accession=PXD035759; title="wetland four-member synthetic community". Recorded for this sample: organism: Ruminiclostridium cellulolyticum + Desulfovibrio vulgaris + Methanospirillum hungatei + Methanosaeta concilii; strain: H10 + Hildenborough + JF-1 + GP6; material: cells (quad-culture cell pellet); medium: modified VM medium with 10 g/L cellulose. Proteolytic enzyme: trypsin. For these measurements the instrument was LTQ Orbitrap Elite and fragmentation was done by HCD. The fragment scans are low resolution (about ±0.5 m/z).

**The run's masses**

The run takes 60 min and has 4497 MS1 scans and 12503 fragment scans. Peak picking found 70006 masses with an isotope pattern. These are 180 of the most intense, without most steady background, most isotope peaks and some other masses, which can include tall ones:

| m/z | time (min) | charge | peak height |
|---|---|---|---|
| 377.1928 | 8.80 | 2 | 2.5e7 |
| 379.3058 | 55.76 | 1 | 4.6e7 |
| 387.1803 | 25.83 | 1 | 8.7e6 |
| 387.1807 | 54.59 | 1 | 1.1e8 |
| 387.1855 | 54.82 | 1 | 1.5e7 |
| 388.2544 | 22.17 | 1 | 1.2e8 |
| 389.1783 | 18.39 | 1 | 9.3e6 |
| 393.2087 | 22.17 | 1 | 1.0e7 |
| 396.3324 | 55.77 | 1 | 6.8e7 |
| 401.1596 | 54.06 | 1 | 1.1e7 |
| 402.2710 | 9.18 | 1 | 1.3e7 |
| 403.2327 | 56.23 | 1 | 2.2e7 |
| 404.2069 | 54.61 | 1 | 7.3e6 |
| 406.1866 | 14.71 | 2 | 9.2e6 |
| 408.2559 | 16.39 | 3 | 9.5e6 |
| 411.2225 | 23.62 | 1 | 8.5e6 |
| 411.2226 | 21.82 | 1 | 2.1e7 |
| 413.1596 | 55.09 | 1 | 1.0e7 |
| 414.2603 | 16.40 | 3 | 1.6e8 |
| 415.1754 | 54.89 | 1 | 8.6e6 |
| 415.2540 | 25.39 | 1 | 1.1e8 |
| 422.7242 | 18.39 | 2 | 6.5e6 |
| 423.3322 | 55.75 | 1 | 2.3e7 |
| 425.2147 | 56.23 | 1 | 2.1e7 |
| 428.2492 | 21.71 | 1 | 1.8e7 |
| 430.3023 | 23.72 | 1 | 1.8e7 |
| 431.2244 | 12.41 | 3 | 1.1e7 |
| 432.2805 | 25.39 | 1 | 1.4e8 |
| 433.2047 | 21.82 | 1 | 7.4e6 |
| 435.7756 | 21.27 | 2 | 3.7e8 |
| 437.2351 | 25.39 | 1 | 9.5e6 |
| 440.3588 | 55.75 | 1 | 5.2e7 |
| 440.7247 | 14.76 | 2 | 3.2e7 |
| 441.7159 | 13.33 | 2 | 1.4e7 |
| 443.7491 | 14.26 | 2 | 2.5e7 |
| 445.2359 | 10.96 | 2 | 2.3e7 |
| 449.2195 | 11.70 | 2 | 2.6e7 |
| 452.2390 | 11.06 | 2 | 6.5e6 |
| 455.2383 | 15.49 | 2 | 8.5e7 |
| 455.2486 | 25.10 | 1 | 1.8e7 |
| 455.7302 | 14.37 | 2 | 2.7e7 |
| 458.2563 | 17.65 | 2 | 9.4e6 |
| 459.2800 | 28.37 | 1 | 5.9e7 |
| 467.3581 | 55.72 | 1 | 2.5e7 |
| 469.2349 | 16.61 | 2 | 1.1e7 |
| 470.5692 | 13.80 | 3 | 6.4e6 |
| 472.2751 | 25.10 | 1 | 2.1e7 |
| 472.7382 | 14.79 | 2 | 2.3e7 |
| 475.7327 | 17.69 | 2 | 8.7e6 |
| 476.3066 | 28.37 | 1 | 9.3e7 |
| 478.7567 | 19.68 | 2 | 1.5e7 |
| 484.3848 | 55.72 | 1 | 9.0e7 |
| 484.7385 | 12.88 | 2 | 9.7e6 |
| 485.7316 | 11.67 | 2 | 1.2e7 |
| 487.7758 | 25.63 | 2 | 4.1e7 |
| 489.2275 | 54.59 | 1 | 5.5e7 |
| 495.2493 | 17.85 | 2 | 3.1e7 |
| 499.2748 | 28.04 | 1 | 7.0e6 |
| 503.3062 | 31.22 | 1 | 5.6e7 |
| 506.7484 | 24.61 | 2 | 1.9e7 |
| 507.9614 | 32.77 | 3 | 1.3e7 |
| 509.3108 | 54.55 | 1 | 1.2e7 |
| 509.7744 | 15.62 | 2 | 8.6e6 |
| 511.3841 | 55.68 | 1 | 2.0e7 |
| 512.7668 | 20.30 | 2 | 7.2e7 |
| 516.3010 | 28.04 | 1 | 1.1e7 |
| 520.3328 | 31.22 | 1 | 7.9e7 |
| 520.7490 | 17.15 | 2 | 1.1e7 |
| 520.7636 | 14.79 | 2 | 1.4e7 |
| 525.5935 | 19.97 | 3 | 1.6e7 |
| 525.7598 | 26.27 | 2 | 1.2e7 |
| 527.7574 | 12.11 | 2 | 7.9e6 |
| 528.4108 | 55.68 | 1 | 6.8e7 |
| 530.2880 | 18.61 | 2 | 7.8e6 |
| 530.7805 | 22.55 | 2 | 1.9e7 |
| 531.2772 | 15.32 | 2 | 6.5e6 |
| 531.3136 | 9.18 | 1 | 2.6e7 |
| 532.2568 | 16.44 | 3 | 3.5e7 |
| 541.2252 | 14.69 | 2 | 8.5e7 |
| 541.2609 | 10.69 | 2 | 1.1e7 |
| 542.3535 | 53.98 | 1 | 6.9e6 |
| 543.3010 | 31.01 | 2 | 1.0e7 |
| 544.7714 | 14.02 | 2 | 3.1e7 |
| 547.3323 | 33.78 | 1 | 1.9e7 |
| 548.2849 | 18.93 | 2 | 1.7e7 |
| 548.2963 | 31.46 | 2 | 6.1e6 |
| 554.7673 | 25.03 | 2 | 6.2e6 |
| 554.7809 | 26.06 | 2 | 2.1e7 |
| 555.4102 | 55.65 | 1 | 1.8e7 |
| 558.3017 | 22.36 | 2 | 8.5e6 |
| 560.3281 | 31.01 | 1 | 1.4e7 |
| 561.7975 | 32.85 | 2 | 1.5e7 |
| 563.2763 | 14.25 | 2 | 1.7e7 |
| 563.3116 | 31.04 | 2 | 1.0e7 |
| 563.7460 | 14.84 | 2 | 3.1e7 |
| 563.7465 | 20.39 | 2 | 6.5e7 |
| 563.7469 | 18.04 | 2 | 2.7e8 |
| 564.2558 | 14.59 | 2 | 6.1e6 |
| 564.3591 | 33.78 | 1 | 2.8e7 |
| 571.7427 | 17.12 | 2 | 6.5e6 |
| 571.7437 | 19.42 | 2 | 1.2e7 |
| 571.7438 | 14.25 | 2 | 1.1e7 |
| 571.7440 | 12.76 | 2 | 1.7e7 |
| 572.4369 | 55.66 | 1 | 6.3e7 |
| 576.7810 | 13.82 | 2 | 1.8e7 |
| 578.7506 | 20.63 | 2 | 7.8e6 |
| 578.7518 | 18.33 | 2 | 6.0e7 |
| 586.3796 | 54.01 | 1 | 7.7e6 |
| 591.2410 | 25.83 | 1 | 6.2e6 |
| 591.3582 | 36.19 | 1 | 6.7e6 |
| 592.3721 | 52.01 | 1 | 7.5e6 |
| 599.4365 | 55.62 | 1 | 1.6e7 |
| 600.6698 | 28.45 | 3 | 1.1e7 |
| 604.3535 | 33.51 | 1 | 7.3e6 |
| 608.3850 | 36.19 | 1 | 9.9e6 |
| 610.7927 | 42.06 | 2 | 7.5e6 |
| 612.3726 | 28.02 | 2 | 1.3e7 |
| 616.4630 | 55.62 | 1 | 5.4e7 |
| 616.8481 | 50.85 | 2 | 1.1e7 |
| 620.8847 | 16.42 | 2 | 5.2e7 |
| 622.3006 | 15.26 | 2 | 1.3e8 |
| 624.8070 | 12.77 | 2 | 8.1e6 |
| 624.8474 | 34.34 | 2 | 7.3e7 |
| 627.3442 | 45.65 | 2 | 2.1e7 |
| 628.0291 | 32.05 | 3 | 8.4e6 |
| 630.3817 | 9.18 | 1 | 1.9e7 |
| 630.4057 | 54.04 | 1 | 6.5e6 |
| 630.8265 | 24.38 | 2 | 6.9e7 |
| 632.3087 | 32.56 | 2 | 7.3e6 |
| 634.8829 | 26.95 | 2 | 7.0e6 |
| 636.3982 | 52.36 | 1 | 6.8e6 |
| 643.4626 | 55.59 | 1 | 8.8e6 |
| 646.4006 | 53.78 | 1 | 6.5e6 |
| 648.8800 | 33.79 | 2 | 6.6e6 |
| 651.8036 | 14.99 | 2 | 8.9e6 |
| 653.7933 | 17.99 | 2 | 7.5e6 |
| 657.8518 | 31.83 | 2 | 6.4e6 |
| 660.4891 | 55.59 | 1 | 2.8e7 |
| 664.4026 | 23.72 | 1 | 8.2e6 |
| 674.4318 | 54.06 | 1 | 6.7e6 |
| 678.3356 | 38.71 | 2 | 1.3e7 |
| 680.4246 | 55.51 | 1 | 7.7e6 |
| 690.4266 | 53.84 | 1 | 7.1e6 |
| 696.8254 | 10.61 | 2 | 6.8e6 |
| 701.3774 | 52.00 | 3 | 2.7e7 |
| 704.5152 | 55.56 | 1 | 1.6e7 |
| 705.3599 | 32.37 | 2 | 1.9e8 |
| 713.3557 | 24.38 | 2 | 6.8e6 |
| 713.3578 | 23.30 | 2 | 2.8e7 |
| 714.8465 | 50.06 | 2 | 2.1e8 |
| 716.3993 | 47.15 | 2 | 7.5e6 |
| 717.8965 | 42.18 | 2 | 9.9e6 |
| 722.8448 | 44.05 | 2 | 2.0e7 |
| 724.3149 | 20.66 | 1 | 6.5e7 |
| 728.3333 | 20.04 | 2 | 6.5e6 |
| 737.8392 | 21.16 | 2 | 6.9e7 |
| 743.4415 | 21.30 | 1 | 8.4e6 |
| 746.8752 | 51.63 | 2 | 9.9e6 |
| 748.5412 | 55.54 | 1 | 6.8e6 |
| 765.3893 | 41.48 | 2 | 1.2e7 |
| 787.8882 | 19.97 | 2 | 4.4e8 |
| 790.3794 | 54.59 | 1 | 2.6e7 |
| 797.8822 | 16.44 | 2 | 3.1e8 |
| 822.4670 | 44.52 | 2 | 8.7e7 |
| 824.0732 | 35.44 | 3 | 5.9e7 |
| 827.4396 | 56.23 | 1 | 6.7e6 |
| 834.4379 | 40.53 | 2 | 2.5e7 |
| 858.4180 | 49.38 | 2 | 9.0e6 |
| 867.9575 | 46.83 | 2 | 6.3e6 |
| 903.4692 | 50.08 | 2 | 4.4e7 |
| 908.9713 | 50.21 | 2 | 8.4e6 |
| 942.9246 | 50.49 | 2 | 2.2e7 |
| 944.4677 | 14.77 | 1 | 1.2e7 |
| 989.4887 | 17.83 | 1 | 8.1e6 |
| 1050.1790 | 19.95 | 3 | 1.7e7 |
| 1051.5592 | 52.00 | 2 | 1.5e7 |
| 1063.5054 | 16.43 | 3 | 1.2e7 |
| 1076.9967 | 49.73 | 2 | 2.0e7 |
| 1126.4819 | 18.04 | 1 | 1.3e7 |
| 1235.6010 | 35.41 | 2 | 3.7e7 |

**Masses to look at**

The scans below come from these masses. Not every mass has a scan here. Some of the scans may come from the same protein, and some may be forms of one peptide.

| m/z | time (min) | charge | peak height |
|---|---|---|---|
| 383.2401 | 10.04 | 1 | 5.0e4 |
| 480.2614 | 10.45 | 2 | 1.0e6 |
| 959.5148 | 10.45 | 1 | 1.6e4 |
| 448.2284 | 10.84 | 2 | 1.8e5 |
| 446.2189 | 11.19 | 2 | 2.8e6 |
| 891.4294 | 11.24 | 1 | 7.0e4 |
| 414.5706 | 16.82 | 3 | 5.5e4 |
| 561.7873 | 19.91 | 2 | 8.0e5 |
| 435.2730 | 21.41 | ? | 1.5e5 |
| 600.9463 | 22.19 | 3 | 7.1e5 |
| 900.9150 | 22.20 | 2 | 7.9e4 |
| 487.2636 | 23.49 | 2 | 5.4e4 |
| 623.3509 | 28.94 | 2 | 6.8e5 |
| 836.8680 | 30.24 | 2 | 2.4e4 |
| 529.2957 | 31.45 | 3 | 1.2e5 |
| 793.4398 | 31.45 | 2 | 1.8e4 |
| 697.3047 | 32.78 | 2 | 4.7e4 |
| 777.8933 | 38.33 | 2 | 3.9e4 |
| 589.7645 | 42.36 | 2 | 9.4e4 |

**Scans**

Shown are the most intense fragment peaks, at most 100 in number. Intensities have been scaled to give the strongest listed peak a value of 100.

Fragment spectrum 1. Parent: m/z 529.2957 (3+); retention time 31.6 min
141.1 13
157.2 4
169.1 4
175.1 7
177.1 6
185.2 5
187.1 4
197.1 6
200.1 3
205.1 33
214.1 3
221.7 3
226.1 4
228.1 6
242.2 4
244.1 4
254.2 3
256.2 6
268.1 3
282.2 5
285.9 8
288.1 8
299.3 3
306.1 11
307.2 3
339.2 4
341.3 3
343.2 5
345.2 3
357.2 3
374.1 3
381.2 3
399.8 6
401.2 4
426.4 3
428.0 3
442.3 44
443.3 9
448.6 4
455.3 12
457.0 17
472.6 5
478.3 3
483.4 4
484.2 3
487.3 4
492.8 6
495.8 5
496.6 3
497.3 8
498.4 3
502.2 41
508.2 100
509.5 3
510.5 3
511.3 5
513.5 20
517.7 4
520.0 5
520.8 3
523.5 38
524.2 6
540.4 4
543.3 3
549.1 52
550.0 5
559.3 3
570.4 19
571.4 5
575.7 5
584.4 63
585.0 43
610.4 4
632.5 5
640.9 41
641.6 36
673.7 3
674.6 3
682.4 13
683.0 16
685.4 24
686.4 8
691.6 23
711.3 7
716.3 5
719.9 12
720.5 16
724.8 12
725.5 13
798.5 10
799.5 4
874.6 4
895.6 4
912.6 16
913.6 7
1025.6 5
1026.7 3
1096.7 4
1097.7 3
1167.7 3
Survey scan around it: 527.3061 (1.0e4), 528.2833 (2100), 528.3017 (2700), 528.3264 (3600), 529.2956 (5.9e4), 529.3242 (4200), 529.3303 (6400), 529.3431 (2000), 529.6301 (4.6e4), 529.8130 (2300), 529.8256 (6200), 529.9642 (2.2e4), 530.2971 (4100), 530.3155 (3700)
Top candidate: M[+15.9949]GTLAALNLDKPAVR, 0.99
Protein: FAD-dependent pyridine nucleotide-disulphide oxidoreductase (Ccel_2483, B8I646)
Assigned peaks:
mz,ion
157.2,y1-H2O
175.1,y1
177.1,a2
187.1,b2-H2O
205.1,b2
285.9,y5++
288.1,b3-H2O
306.1,b3
345.2,y3
399.8,y7++
401.2,b4-H2O
442.3,y4
443.3,y4 iso1
457.0,y8++
513.5,y9++
523.5,parent-H2O+++
543.3,b6-H2O
549.1,y10++
570.4,y5
571.4,y5 iso1
584.4,y11++
640.9,y12++
682.4,y13-H2O++
685.4,y6
686.4,y6 iso1
691.6,y13++
719.9,y14++
798.5,y7
799.5,y7 iso1
912.6,y8
913.6,y8 iso1
1025.6,y9
1026.7,y9 iso1
1096.7,y10
1097.7,y10 iso1
1167.7,y11

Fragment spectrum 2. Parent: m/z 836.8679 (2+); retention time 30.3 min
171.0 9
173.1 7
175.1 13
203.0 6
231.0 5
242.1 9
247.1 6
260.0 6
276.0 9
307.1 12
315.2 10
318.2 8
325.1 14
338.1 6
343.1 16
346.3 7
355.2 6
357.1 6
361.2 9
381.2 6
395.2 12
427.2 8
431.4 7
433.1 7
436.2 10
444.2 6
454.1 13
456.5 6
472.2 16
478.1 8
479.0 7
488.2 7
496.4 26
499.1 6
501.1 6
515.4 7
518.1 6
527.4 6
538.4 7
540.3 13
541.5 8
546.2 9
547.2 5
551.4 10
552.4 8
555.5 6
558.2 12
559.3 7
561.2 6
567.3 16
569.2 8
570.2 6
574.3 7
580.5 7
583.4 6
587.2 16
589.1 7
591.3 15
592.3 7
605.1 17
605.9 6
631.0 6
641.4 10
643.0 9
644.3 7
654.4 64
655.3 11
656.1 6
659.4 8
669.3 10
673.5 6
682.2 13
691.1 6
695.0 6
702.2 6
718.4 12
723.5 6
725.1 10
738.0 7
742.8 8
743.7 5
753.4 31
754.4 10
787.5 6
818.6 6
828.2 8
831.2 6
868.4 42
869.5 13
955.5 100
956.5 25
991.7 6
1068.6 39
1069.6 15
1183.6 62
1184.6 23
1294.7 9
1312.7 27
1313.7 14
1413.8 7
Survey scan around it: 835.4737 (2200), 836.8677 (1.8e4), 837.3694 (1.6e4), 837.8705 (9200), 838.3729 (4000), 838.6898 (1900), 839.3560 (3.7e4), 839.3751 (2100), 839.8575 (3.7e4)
Top candidate: DGSTEDLSDVSATGYR, 0.99
Protein: Copper amine oxidase domain protein (Ccel_1718, B8I2S6)
Assigned peaks:
mz,ion
173.1,b2
175.1,y1
242.1,b3-H2O
260.0,b3
338.1,y2
343.1,b4-H2O
361.2,b4
395.2,y3
472.2,b5-H2O
496.4,y4
567.3,y5
587.2,b6-H2O
605.1,b6
654.4,y6
655.3,y6 iso1
718.4,b7
753.4,y7
754.4,y7 iso1
868.4,y8
869.5,y8 iso1
955.5,y9
956.5,y9 iso1
1068.6,y10
1069.6,y10 iso1
1183.6,y11
1184.6,y11 iso1
1294.7,y12-H2O
1312.7,y12
1313.7,y12 iso1
1413.8,y13

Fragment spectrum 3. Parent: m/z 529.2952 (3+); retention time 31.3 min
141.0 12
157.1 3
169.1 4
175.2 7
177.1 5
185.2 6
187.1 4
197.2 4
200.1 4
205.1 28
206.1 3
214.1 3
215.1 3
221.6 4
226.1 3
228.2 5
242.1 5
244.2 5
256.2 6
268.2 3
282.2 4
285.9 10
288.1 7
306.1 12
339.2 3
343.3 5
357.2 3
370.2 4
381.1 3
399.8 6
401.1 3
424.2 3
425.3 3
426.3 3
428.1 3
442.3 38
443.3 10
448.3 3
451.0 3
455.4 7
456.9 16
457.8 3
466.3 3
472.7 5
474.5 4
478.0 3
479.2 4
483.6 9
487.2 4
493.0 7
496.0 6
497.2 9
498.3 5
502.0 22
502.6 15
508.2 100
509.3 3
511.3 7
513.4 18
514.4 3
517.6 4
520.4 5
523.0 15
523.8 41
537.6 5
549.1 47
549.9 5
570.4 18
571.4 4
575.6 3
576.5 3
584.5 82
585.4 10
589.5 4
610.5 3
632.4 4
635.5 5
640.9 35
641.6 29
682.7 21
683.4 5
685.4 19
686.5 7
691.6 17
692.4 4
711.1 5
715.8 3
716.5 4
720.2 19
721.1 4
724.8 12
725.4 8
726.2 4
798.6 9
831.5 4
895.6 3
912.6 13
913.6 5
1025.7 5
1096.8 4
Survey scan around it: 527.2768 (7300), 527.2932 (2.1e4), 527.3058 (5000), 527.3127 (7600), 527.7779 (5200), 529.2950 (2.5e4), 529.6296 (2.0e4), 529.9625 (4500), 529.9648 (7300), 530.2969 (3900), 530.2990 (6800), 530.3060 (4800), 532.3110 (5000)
Same precursor as scan 1 and at about the same time. Recurring here: that scan's y9, y9++, y10, y10++, y11++, y12++, y13++ and y14++.
Top candidate: M[+15.9949]GTLAALNLDKPAVR, 0.99
Protein: FAD-dependent pyridine nucleotide-disulphide oxidoreductase (Ccel_2483, B8I646)
Assigned peaks:
mz,ion
175.2,y1
177.1,a2
187.1,b2-H2O
205.1,b2
256.2,y2-H2O
285.9,y5++
288.1,b3-H2O
306.1,b3
399.8,y7++
442.3,y4
443.3,y4 iso1
456.9,y8++
513.4,y9++
549.1,y10++
570.4,y5
571.4,y5 iso1
584.5,y11++
640.9,y12++
682.7,y13-H2O++
685.4,y6
686.5,y6 iso1
691.6,y13++
720.2,y14++
798.6,y7
912.6,y8
913.6,y8 iso1
1025.7,y9
1096.8,y10

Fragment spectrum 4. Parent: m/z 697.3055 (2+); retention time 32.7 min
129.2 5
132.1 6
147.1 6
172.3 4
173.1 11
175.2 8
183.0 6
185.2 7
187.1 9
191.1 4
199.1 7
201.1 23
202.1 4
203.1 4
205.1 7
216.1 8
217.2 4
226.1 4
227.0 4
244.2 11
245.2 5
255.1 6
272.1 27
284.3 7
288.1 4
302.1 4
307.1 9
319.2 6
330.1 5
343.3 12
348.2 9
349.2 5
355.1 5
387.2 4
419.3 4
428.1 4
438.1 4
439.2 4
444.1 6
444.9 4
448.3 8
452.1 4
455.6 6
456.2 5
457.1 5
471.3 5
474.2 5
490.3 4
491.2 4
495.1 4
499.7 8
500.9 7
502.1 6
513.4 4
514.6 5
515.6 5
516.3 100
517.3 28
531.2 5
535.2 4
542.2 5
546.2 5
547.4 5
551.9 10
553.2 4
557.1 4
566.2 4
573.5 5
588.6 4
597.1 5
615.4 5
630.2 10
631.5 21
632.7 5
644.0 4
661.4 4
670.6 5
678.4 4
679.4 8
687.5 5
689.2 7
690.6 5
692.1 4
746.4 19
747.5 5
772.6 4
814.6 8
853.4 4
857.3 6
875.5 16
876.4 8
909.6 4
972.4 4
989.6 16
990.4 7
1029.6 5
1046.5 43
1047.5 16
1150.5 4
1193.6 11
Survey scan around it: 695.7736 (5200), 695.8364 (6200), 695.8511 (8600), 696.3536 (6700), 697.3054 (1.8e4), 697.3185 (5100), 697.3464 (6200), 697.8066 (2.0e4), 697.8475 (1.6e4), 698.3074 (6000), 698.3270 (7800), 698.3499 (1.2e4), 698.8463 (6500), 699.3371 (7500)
Top candidate: EAFGNEDDPFPR, 0.99
Protein: ThiJ/PfpI domain protein (Ccel_2090, B8I402)
Assigned peaks:
mz,ion
173.1,a2
175.2,y1
183.0,b2-H2O
201.1,b2
272.1,y2
348.2,b3
387.2,b4-H2O
419.3,y3
491.2,a5
516.3,y4
517.3,y4 iso1
630.2,b6-H2O
631.5,y5
746.4,y6
747.5,y6 iso1
875.5,y7
876.4,y7 iso1
989.6,y8
990.4,y8 iso1
1046.5,y9
1047.5,y9 iso1
1193.6,y10

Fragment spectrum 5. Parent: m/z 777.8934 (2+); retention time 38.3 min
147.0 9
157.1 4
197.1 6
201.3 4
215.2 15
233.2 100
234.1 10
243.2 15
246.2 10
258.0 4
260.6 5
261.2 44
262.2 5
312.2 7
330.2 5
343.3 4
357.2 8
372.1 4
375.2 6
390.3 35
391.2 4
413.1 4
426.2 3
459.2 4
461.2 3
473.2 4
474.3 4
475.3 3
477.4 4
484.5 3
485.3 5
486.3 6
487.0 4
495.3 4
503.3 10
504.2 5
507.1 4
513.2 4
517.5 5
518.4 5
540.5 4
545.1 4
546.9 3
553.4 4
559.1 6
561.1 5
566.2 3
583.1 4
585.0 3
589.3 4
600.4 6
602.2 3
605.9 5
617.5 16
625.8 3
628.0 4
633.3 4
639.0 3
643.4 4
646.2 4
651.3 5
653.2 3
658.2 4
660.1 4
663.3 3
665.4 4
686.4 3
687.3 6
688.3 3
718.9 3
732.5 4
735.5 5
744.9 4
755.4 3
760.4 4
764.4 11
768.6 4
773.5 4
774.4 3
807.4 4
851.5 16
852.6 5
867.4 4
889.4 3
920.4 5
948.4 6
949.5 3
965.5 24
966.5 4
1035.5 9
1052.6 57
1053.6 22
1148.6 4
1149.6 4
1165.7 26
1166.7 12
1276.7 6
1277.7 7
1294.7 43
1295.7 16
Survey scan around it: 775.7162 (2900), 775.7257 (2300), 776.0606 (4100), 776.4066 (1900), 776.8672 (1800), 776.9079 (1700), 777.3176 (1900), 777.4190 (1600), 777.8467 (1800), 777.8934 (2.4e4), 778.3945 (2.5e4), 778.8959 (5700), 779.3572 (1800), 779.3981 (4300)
Top candidate: FIELSNSFNQEVK, 0.99
Protein: Anthranilate phosphoribosyltransferase (trpD, B8I0U9)
Assigned peaks:
mz,ion
147.0,y1
233.2,a2
243.2,b2-H2O
246.2,y2
261.2,b2
357.2,y3-H2O
375.2,y3
390.3,b3
391.2,b3 iso1
503.3,y4 or b4
600.4,y5-NH3
617.5,y5
686.4,b6-H2O
687.3,b6-NH3
688.3,b6-NH3 iso1
764.4,y6
773.5,b7-H2O
851.5,y7
852.6,y7 iso1
920.4,b8-H2O
965.5,y8
966.5,y8 iso1
1035.5,b9-NH3 or y9-NH3
1052.6,y9
1053.6,y9 iso1
1165.7,y10
1166.7,y10 iso1
1276.7,y11-H2O
1277.7,y11-NH3
1294.7,y11
1295.7,y11 iso1

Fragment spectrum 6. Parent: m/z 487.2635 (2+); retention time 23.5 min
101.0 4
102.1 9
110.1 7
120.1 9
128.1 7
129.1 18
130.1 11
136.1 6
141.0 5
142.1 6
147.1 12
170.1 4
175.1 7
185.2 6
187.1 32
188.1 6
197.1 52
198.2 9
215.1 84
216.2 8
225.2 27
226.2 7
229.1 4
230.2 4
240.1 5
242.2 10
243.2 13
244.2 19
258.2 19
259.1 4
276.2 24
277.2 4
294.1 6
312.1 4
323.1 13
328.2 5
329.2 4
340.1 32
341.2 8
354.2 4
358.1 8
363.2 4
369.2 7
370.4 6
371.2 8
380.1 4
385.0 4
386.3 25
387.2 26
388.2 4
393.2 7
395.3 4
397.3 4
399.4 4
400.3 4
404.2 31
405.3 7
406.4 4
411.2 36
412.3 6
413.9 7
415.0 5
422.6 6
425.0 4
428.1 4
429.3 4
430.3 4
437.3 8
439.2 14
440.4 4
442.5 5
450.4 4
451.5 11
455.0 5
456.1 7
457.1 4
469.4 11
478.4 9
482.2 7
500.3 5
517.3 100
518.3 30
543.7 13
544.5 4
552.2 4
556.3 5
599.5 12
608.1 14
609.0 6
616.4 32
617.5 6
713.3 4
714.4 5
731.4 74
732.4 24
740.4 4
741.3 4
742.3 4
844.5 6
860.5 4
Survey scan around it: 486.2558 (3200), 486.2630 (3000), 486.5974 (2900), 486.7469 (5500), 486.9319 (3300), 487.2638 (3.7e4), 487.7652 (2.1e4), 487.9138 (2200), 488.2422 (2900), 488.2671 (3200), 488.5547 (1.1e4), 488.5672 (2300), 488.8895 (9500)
Top candidate: ELDVLQEK, 0.99
Protein: Adenylosuccinate synthetase (purA, B8I5L3)
Assigned peaks:
mz,ion
102.1,a1
129.1,y1-H2O
147.1,y1
215.1,a2
225.2,b2-H2O
243.2,b2
258.2,y2-H2O
276.2,y2
340.1,b3-H2O
358.1,b3
386.3,y3-H2O
387.2,y3-NH3
388.2,y3-NH3 iso1
404.2,y3
405.3,y3 iso1
439.2,b4-H2O
440.4,b4-H2O iso1
478.4,parent-H2O++
500.3,y4-NH3
517.3,y4
518.3,y4 iso1
599.5,y5-NH3
616.4,y5
617.5,y5 iso1
714.4,y6-NH3
731.4,y6
732.4,y6 iso1
844.5,y7

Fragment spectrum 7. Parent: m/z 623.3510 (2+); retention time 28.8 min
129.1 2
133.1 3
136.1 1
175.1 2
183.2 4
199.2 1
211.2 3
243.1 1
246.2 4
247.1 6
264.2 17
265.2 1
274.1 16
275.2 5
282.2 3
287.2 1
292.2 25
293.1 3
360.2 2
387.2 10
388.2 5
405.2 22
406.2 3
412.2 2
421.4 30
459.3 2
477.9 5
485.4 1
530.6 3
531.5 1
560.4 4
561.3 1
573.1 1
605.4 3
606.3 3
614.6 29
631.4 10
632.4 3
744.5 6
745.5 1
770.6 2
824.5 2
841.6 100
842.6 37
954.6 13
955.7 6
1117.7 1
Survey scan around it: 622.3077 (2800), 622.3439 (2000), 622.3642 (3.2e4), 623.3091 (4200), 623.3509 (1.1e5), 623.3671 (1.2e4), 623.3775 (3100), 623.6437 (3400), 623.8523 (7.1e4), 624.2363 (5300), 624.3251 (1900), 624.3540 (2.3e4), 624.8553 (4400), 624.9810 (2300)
Top candidate: QYIPLATNAVR, 0.99
Protein: FAD-dependent pyridine nucleotide-disulphide oxidoreductase (Ccel_2483, B8I646)
Assigned peaks:
mz,ion
136.1,immonium Y
175.1,y1
264.2,a2
274.1,b2-H2O or y2
292.2,b2
387.2,b3-H2O
405.2,b3
406.2,b3 iso1
421.4,y8++
459.3,y4
477.9,y9++
560.4,y5
561.3,y5 iso1
614.6,parent-H2O++
631.4,y6
632.4,y6 iso1
744.5,y7
745.5,y7 iso1
841.6,y8
842.6,y8 iso1
954.6,y9
955.7,y9 iso1

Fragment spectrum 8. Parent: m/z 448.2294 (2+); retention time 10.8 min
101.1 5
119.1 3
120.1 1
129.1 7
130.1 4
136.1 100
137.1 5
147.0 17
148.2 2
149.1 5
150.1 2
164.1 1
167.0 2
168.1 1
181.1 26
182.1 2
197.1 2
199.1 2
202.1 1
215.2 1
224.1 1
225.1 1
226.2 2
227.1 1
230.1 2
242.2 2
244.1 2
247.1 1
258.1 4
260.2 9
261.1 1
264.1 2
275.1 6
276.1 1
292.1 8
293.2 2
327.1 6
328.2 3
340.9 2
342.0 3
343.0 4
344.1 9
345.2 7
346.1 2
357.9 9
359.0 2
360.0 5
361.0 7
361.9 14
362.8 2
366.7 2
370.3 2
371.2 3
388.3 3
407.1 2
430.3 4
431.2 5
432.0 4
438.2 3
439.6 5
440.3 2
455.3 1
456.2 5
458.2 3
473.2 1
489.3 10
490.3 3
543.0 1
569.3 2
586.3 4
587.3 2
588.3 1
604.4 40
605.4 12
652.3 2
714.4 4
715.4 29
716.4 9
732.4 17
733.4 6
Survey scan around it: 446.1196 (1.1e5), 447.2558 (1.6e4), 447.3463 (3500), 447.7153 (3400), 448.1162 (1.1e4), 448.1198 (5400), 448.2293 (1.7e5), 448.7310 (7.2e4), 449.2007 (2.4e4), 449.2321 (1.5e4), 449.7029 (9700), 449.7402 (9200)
Top candidate: YQDTQLK, 0.99
Protein: Copper amine oxidase domain protein (Ccel_1718, B8I2S6)
Assigned peaks:
mz,ion
129.1,y1-H2O
147.0,y1
260.2,y2
275.1,b2-NH3
292.1,b2
357.9,y6-H2O++
366.7,y6++
370.3,y3-H2O
371.2,y3-NH3
388.3,y3
407.1,b3
489.3,y4
586.3,y5-H2O
604.4,y5
605.4,y5 iso1
714.4,y6-H2O
715.4,y6-NH3
716.4,y6-NH3 iso1
732.4,y6
733.4,y6 iso1

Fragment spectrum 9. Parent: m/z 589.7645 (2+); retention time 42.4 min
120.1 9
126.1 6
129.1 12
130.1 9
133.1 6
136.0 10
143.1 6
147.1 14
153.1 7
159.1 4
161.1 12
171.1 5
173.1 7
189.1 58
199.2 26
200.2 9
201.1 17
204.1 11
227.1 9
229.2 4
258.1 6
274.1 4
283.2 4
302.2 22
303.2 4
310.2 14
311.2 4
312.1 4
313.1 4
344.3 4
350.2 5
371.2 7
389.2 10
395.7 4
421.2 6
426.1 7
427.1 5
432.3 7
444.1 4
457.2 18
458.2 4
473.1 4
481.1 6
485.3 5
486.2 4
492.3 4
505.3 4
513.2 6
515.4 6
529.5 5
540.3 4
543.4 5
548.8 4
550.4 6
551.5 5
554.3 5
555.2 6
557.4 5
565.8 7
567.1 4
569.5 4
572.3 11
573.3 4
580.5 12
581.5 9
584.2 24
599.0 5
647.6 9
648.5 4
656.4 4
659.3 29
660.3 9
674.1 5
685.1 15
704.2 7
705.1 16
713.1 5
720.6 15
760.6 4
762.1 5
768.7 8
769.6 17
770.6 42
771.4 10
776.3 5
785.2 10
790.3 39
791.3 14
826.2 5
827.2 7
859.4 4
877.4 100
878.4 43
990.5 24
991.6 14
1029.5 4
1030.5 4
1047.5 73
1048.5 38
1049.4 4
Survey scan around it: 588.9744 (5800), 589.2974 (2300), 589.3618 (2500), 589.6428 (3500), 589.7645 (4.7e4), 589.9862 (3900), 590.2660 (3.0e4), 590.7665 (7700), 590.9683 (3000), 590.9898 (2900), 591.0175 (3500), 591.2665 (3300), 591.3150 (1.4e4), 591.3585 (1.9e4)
Top candidate: MGLSMSDFYK, 0.99
Protein: RNA polymerase, sigma 28 subunit, FliA/WhiG (Ccel_2022, B8I3M5)
Assigned peaks:
mz,ion
120.1,immonium F
129.1,y1-H2O
136.0,immonium Y
147.1,y1
161.1,a2
171.1,b2-H2O
189.1,b2
274.1,a3
302.2,b3
310.2,y2
371.2,b4-H2O
389.2,b4
457.2,y3
458.2,y3 iso1
554.3,y4-H2O
555.2,y4-NH3
572.3,y4
573.3,y4 iso1
659.3,y5
660.3,y5 iso1
790.3,y6
791.3,y6 iso1
859.4,y7-H2O
877.4,y7
878.4,y7 iso1
990.5,y8
991.6,y8 iso1
1029.5,y9-H2O
1047.5,y9
1048.5,y9 iso1

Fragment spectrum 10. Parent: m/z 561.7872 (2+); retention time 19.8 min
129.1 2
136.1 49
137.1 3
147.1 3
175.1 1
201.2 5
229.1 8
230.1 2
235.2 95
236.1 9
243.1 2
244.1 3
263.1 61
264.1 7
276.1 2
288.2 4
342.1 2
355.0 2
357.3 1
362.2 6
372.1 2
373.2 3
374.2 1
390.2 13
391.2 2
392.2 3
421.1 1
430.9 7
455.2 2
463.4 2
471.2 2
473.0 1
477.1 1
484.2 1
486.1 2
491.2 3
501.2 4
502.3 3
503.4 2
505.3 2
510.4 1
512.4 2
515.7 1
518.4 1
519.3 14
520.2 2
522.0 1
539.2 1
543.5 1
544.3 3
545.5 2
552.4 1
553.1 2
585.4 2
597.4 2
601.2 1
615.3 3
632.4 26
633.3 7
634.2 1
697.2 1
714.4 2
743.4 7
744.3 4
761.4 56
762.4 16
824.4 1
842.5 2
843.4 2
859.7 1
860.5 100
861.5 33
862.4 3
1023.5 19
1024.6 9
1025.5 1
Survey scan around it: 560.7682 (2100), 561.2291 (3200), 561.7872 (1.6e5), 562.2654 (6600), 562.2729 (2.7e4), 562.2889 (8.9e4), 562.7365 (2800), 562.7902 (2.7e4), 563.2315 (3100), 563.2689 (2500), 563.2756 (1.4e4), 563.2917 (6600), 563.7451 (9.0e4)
Top candidate: VYVEIENEK, 0.99
Protein: RNA polymerase, sigma 28 subunit, FliA/WhiG (Ccel_2022, B8I3M5)
Assigned peaks:
mz,ion
129.1,y1-H2O
136.1,immonium Y
147.1,y1
235.2,a2
263.1,b2
362.2,b3
373.2,y3-NH3
374.2,y3-NH3 iso1
390.2,y3
391.2,y3 iso1
430.9,y7++
491.2,b4
501.2,y4-H2O
512.4,y8++
519.3,y4
520.2,y4 iso1
615.3,y5-NH3
632.4,y5
633.3,y5 iso1
743.4,y6-H2O
761.4,y6
762.4,y6 iso1
843.4,y7-NH3
860.5,y7
861.5,y7 iso1
1023.5,y8
1024.6,y8 iso1

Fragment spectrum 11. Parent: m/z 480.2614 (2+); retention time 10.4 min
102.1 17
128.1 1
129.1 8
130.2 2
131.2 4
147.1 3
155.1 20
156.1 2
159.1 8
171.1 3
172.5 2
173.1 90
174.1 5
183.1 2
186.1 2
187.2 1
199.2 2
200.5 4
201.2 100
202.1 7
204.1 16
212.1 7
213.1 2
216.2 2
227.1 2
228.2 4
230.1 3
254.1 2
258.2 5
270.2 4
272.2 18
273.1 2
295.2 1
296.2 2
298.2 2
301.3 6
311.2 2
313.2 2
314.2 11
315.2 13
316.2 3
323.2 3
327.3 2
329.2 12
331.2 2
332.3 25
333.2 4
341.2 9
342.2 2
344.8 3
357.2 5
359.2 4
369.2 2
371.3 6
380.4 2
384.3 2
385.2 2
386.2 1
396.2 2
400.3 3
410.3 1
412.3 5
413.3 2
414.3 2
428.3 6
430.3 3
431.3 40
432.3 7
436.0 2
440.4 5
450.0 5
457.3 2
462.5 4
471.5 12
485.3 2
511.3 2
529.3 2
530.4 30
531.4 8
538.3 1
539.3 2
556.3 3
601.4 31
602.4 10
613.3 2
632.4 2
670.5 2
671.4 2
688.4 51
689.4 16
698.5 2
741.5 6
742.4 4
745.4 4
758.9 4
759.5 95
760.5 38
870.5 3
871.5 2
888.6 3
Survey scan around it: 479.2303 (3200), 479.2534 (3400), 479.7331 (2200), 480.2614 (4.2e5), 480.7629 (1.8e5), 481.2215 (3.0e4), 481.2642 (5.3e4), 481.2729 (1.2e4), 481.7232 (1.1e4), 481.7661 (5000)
Top candidate: AEASAVVQGK, 0.99
Protein: Copper amine oxidase domain protein (Ccel_1718, B8I2S6)
Assigned peaks:
mz,ion
129.1,y1-H2O
147.1,y1
173.1,a2
183.1,b2-H2O
186.1,y2-H2O
201.2,b2
204.1,y2
272.2,b3
301.3,y6++
314.2,y3-H2O
315.2,y3-NH3
332.3,y3
341.2,b4-H2O
359.2,b4
412.3,b5-H2O
414.3,y4-NH3
430.3,b5
431.3,y4
432.3,y4 iso1
471.5,parent-H2O++
529.3,b6
530.4,y5
531.4,y5 iso1
601.4,y6
602.4,y6 iso1
688.4,y7
689.4,y7 iso1
741.5,y8-H2O
759.5,y8
760.5,y8 iso1
870.5,y9-H2O
888.6,y9

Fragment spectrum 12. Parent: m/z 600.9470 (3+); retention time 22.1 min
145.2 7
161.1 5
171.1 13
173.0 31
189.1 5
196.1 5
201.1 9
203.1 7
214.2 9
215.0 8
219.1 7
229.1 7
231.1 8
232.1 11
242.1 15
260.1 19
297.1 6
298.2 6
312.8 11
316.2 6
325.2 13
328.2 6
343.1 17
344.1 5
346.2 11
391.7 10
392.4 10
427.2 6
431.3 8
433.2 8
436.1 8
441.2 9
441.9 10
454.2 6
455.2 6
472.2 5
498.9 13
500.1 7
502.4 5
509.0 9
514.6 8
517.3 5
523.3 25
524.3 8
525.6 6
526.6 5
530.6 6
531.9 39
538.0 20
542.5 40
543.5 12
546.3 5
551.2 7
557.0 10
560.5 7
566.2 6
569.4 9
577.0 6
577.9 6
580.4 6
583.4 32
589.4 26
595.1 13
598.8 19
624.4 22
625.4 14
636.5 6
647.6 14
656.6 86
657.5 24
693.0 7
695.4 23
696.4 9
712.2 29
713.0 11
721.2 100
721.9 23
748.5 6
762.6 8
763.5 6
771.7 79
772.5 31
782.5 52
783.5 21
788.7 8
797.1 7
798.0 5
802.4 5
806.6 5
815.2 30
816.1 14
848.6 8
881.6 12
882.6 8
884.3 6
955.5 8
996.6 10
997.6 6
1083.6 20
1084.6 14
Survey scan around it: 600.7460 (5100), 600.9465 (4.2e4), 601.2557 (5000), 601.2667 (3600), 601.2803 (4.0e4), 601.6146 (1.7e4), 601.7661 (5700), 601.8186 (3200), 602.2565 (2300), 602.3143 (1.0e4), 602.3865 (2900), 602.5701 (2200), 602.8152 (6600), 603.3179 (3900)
Compared with scan 2, this peptide measures about 128.10 Da heavier. Recurring here: scan 2's b2 and b3. Moved by the same mass: that scan's y3 to 523.3 (y4 here), y4 to 624.4 (y5 here), y5 to 695.4 (y6 here), y6 to 782.5 (y7 here), y7 to 881.6 (y8 here).
Top candidate: DGSTEDLSDVSATGYRK, 0.99
Protein: Copper amine oxidase domain protein (Ccel_1718, B8I2S6)
Assigned peaks:
mz,ion
173.0,b2
232.1,a3
242.1,b3-H2O
260.1,b3
312.8,y5++
343.1,b4-H2O
441.2,y8++
472.2,b5-H2O
498.9,y9++
523.3,y4
524.3,y4 iso1
542.5,y10++
589.4,b12++
595.1,parent-H2O+++
598.8,y11++
624.4,y5
647.6,y12-H2O++
656.6,y12++
695.4,y6
696.4,y6 iso1
721.2,y13++
771.7,y14++
782.5,y7
783.5,y7 iso1
815.2,y15++
881.6,y8
882.6,y8 iso1
996.6,y9
997.6,y9 iso1
1083.6,y10
1084.6,y10 iso1

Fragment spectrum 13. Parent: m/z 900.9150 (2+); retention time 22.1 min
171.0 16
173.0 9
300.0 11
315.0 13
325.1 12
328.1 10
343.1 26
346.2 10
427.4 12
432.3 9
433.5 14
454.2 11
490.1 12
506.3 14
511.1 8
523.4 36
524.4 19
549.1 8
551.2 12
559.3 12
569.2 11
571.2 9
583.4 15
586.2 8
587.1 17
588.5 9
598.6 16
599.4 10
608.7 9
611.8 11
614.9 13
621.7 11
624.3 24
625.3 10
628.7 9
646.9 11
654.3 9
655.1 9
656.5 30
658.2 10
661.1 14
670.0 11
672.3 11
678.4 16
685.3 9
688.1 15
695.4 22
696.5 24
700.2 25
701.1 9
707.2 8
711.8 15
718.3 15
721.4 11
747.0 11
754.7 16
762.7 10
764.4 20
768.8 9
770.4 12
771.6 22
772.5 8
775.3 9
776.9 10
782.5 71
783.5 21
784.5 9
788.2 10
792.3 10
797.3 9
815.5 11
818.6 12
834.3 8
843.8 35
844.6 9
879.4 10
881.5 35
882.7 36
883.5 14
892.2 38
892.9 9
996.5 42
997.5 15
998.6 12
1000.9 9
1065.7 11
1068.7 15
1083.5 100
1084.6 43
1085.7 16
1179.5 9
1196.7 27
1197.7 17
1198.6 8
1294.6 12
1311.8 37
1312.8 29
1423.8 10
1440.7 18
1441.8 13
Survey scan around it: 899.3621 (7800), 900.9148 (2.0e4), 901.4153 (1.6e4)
The same neutral mass as scan 12, at another charge and at about the same time. Shared peaks include that scan's y5, y6, y7, y8, y9, y10, y12++ and y14++.
Top candidate: DGSTEDLSDVSATGYRK, 0.99
Protein: Copper amine oxidase domain protein (Ccel_1718, B8I2S6)
Assigned peaks:
mz,ion
173.0,b2
343.1,b4-H2O
490.1,b5
523.4,y4
624.3,y5
625.3,y5 iso1
656.5,y12++
695.4,y6
718.3,b7
764.4,y7-H2O
771.6,y14++
782.5,y7
783.5,y7 iso1
834.3,y16-H2O++
843.8,y16++
881.5,y8
892.2,parent-H2O++
996.5,y9
997.5,y9 iso1
1083.5,y10
1084.6,y10 iso1
1196.7,y11
1197.7,y11 iso1
1311.8,y12
1312.8,y12 iso1
1440.7,y13
1441.8,y13 iso1

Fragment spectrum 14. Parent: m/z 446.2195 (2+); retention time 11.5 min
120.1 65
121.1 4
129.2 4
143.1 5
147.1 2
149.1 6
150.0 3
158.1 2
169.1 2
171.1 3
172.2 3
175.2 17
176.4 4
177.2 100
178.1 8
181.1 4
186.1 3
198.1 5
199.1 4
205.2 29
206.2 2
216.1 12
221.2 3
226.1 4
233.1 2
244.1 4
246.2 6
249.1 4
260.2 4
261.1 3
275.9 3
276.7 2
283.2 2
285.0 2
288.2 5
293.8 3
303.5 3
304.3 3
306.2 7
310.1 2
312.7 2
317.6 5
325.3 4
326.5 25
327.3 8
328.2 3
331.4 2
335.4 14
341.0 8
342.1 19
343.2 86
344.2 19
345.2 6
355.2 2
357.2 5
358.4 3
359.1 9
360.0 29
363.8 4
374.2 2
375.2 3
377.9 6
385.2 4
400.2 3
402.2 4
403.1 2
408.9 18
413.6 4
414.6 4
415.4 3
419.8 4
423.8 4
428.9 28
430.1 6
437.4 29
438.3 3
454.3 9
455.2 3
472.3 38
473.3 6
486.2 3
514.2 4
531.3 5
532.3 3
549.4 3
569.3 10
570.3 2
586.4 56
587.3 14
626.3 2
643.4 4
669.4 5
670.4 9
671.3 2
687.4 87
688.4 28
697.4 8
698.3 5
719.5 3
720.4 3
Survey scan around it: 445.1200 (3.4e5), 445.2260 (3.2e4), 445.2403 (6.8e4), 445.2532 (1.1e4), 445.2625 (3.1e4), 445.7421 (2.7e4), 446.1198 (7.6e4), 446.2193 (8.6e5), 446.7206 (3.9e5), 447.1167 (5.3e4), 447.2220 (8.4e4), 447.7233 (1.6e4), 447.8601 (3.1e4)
Top candidate: GFTNEPAR, 0.99
Protein: Probable zinc-binding domain-containing protein (Ccel_1432, B8I1I8)
Assigned peaks:
mz,ion
120.1,immonium F
158.1,y1-NH3
175.2,y1
177.2,a2
205.2,b2
246.2,y2
288.2,b3-H2O
306.2,b3
335.4,y6-H2O++
343.2,y3
402.2,b4-H2O
408.9,y7-H2O++
437.4,parent-H2O++
454.3,y4-H2O
472.3,y4
473.3,y4 iso1
531.3,b5-H2O
569.3,y5-NH3
570.3,y5-NH3 iso1
586.4,y5
587.3,y5 iso1
669.4,y6-H2O
670.4,y6-NH3
671.3,y6-NH3 iso1
687.4,y6
688.4,y6 iso1

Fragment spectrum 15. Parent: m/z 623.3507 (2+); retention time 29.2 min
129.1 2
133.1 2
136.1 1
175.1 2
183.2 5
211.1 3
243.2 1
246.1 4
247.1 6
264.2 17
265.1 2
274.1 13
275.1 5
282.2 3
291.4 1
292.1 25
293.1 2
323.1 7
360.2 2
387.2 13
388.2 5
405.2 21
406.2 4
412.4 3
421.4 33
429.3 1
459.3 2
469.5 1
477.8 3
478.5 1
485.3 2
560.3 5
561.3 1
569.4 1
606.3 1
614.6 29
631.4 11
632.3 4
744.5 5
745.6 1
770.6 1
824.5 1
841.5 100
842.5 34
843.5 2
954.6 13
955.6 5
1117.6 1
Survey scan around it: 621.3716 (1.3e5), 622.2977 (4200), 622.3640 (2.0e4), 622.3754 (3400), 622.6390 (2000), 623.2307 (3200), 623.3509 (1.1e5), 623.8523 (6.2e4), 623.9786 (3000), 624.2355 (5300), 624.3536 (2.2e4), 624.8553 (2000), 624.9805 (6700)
The same precursor as scan 7 and at about the same time. Recurring here: scan 7's y4, y5, y6, y7, y8, y8++, y9 and y9++.
Top candidate: QYIPLATNAVR, 0.99
Protein: FAD-dependent pyridine nucleotide-disulphide oxidoreductase (Ccel_2483, B8I646)
Assigned peaks:
mz,ion
136.1,immonium Y
175.1,y1
264.2,a2
274.1,b2-H2O
292.1,b2
387.2,b3-H2O
405.2,b3
406.2,b3 iso1
412.4,y8-H2O++
421.4,y8++
459.3,y4
477.8,y9++
485.3,b4-NH3
560.3,y5
561.3,y5 iso1
614.6,parent-H2O++
631.4,y6
632.3,y6 iso1
744.5,y7
745.6,y7 iso1
841.5,y8
842.5,y8 iso1
954.6,y9

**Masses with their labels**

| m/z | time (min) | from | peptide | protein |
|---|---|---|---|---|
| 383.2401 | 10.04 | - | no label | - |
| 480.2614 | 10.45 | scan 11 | AEASAVVQGK | Copper amine oxidase domain protein (B8I2S6) |
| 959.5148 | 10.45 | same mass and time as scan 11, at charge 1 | AEASAVVQGK | Copper amine oxidase domain protein (B8I2S6) |
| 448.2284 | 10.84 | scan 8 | YQDTQLK | Copper amine oxidase domain protein (B8I2S6) |
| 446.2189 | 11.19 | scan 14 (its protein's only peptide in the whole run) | GFTNEPAR | Probable zinc-binding domain-containing protein (B8I1I8) (rests on one peptide) |
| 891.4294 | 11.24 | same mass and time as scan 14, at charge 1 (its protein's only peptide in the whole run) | GFTNEPAR | Probable zinc-binding domain-containing protein (B8I1I8) (rests on one peptide) |
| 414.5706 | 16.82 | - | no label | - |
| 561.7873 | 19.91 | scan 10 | VYVEIENEK | RNA polymerase, sigma 28 subunit, FliA/WhiG (B8I3M5) |
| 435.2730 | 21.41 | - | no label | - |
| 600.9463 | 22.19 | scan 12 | DGSTEDLSDVSATGYRK | Copper amine oxidase domain protein (B8I2S6) |
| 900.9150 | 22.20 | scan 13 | DGSTEDLSDVSATGYRK | Copper amine oxidase domain protein (B8I2S6) |
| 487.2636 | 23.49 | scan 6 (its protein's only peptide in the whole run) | ELDVLQEK | purA (rests on one peptide) |
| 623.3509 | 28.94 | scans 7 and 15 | QYIPLATNAVR | FAD-dependent pyridine nucleotide-disulphide oxidoreductase (B8I646) |
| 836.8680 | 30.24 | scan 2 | DGSTEDLSDVSATGYR | Copper amine oxidase domain protein (B8I2S6) |
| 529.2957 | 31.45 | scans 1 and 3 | M[+15.9949]GTLAALNLDKPAVR | FAD-dependent pyridine nucleotide-disulphide oxidoreductase (B8I646) |
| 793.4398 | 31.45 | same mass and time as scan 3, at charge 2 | M[+15.9949]GTLAALNLDKPAVR | FAD-dependent pyridine nucleotide-disulphide oxidoreductase (B8I646) |
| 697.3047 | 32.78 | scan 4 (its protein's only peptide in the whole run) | EAFGNEDDPFPR | ThiJ/PfpI domain protein (B8I402) (rests on one peptide) |
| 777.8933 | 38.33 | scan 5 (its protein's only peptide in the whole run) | FIELSNSFNQEVK | trpD (rests on one peptide) |
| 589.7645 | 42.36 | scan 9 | MGLSMSDFYK | RNA polymerase, sigma 28 subunit, FliA/WhiG (B8I3M5) |

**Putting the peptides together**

- Scans 1, 3, 7 and 15: 2 peptides of FAD-dependent pyridine nucleotide-disulphide oxidoreductase (Ccel_2483, B8I646). These scans cover residues 293-318 of its 444 residues.
- Scans 2, 8, 11, 12 and 13: 4 peptides of Copper amine oxidase domain protein (Ccel_1718, B8I2S6). These scans cover residues 56-65 and 312-335 of its 634 residues.
- Scans 9 and 10: 2 peptides of RNA polymerase, sigma 28 subunit, FliA/WhiG (Ccel_2022, B8I3M5). These scans cover residues 112-120 and 133-142 of its 254 residues.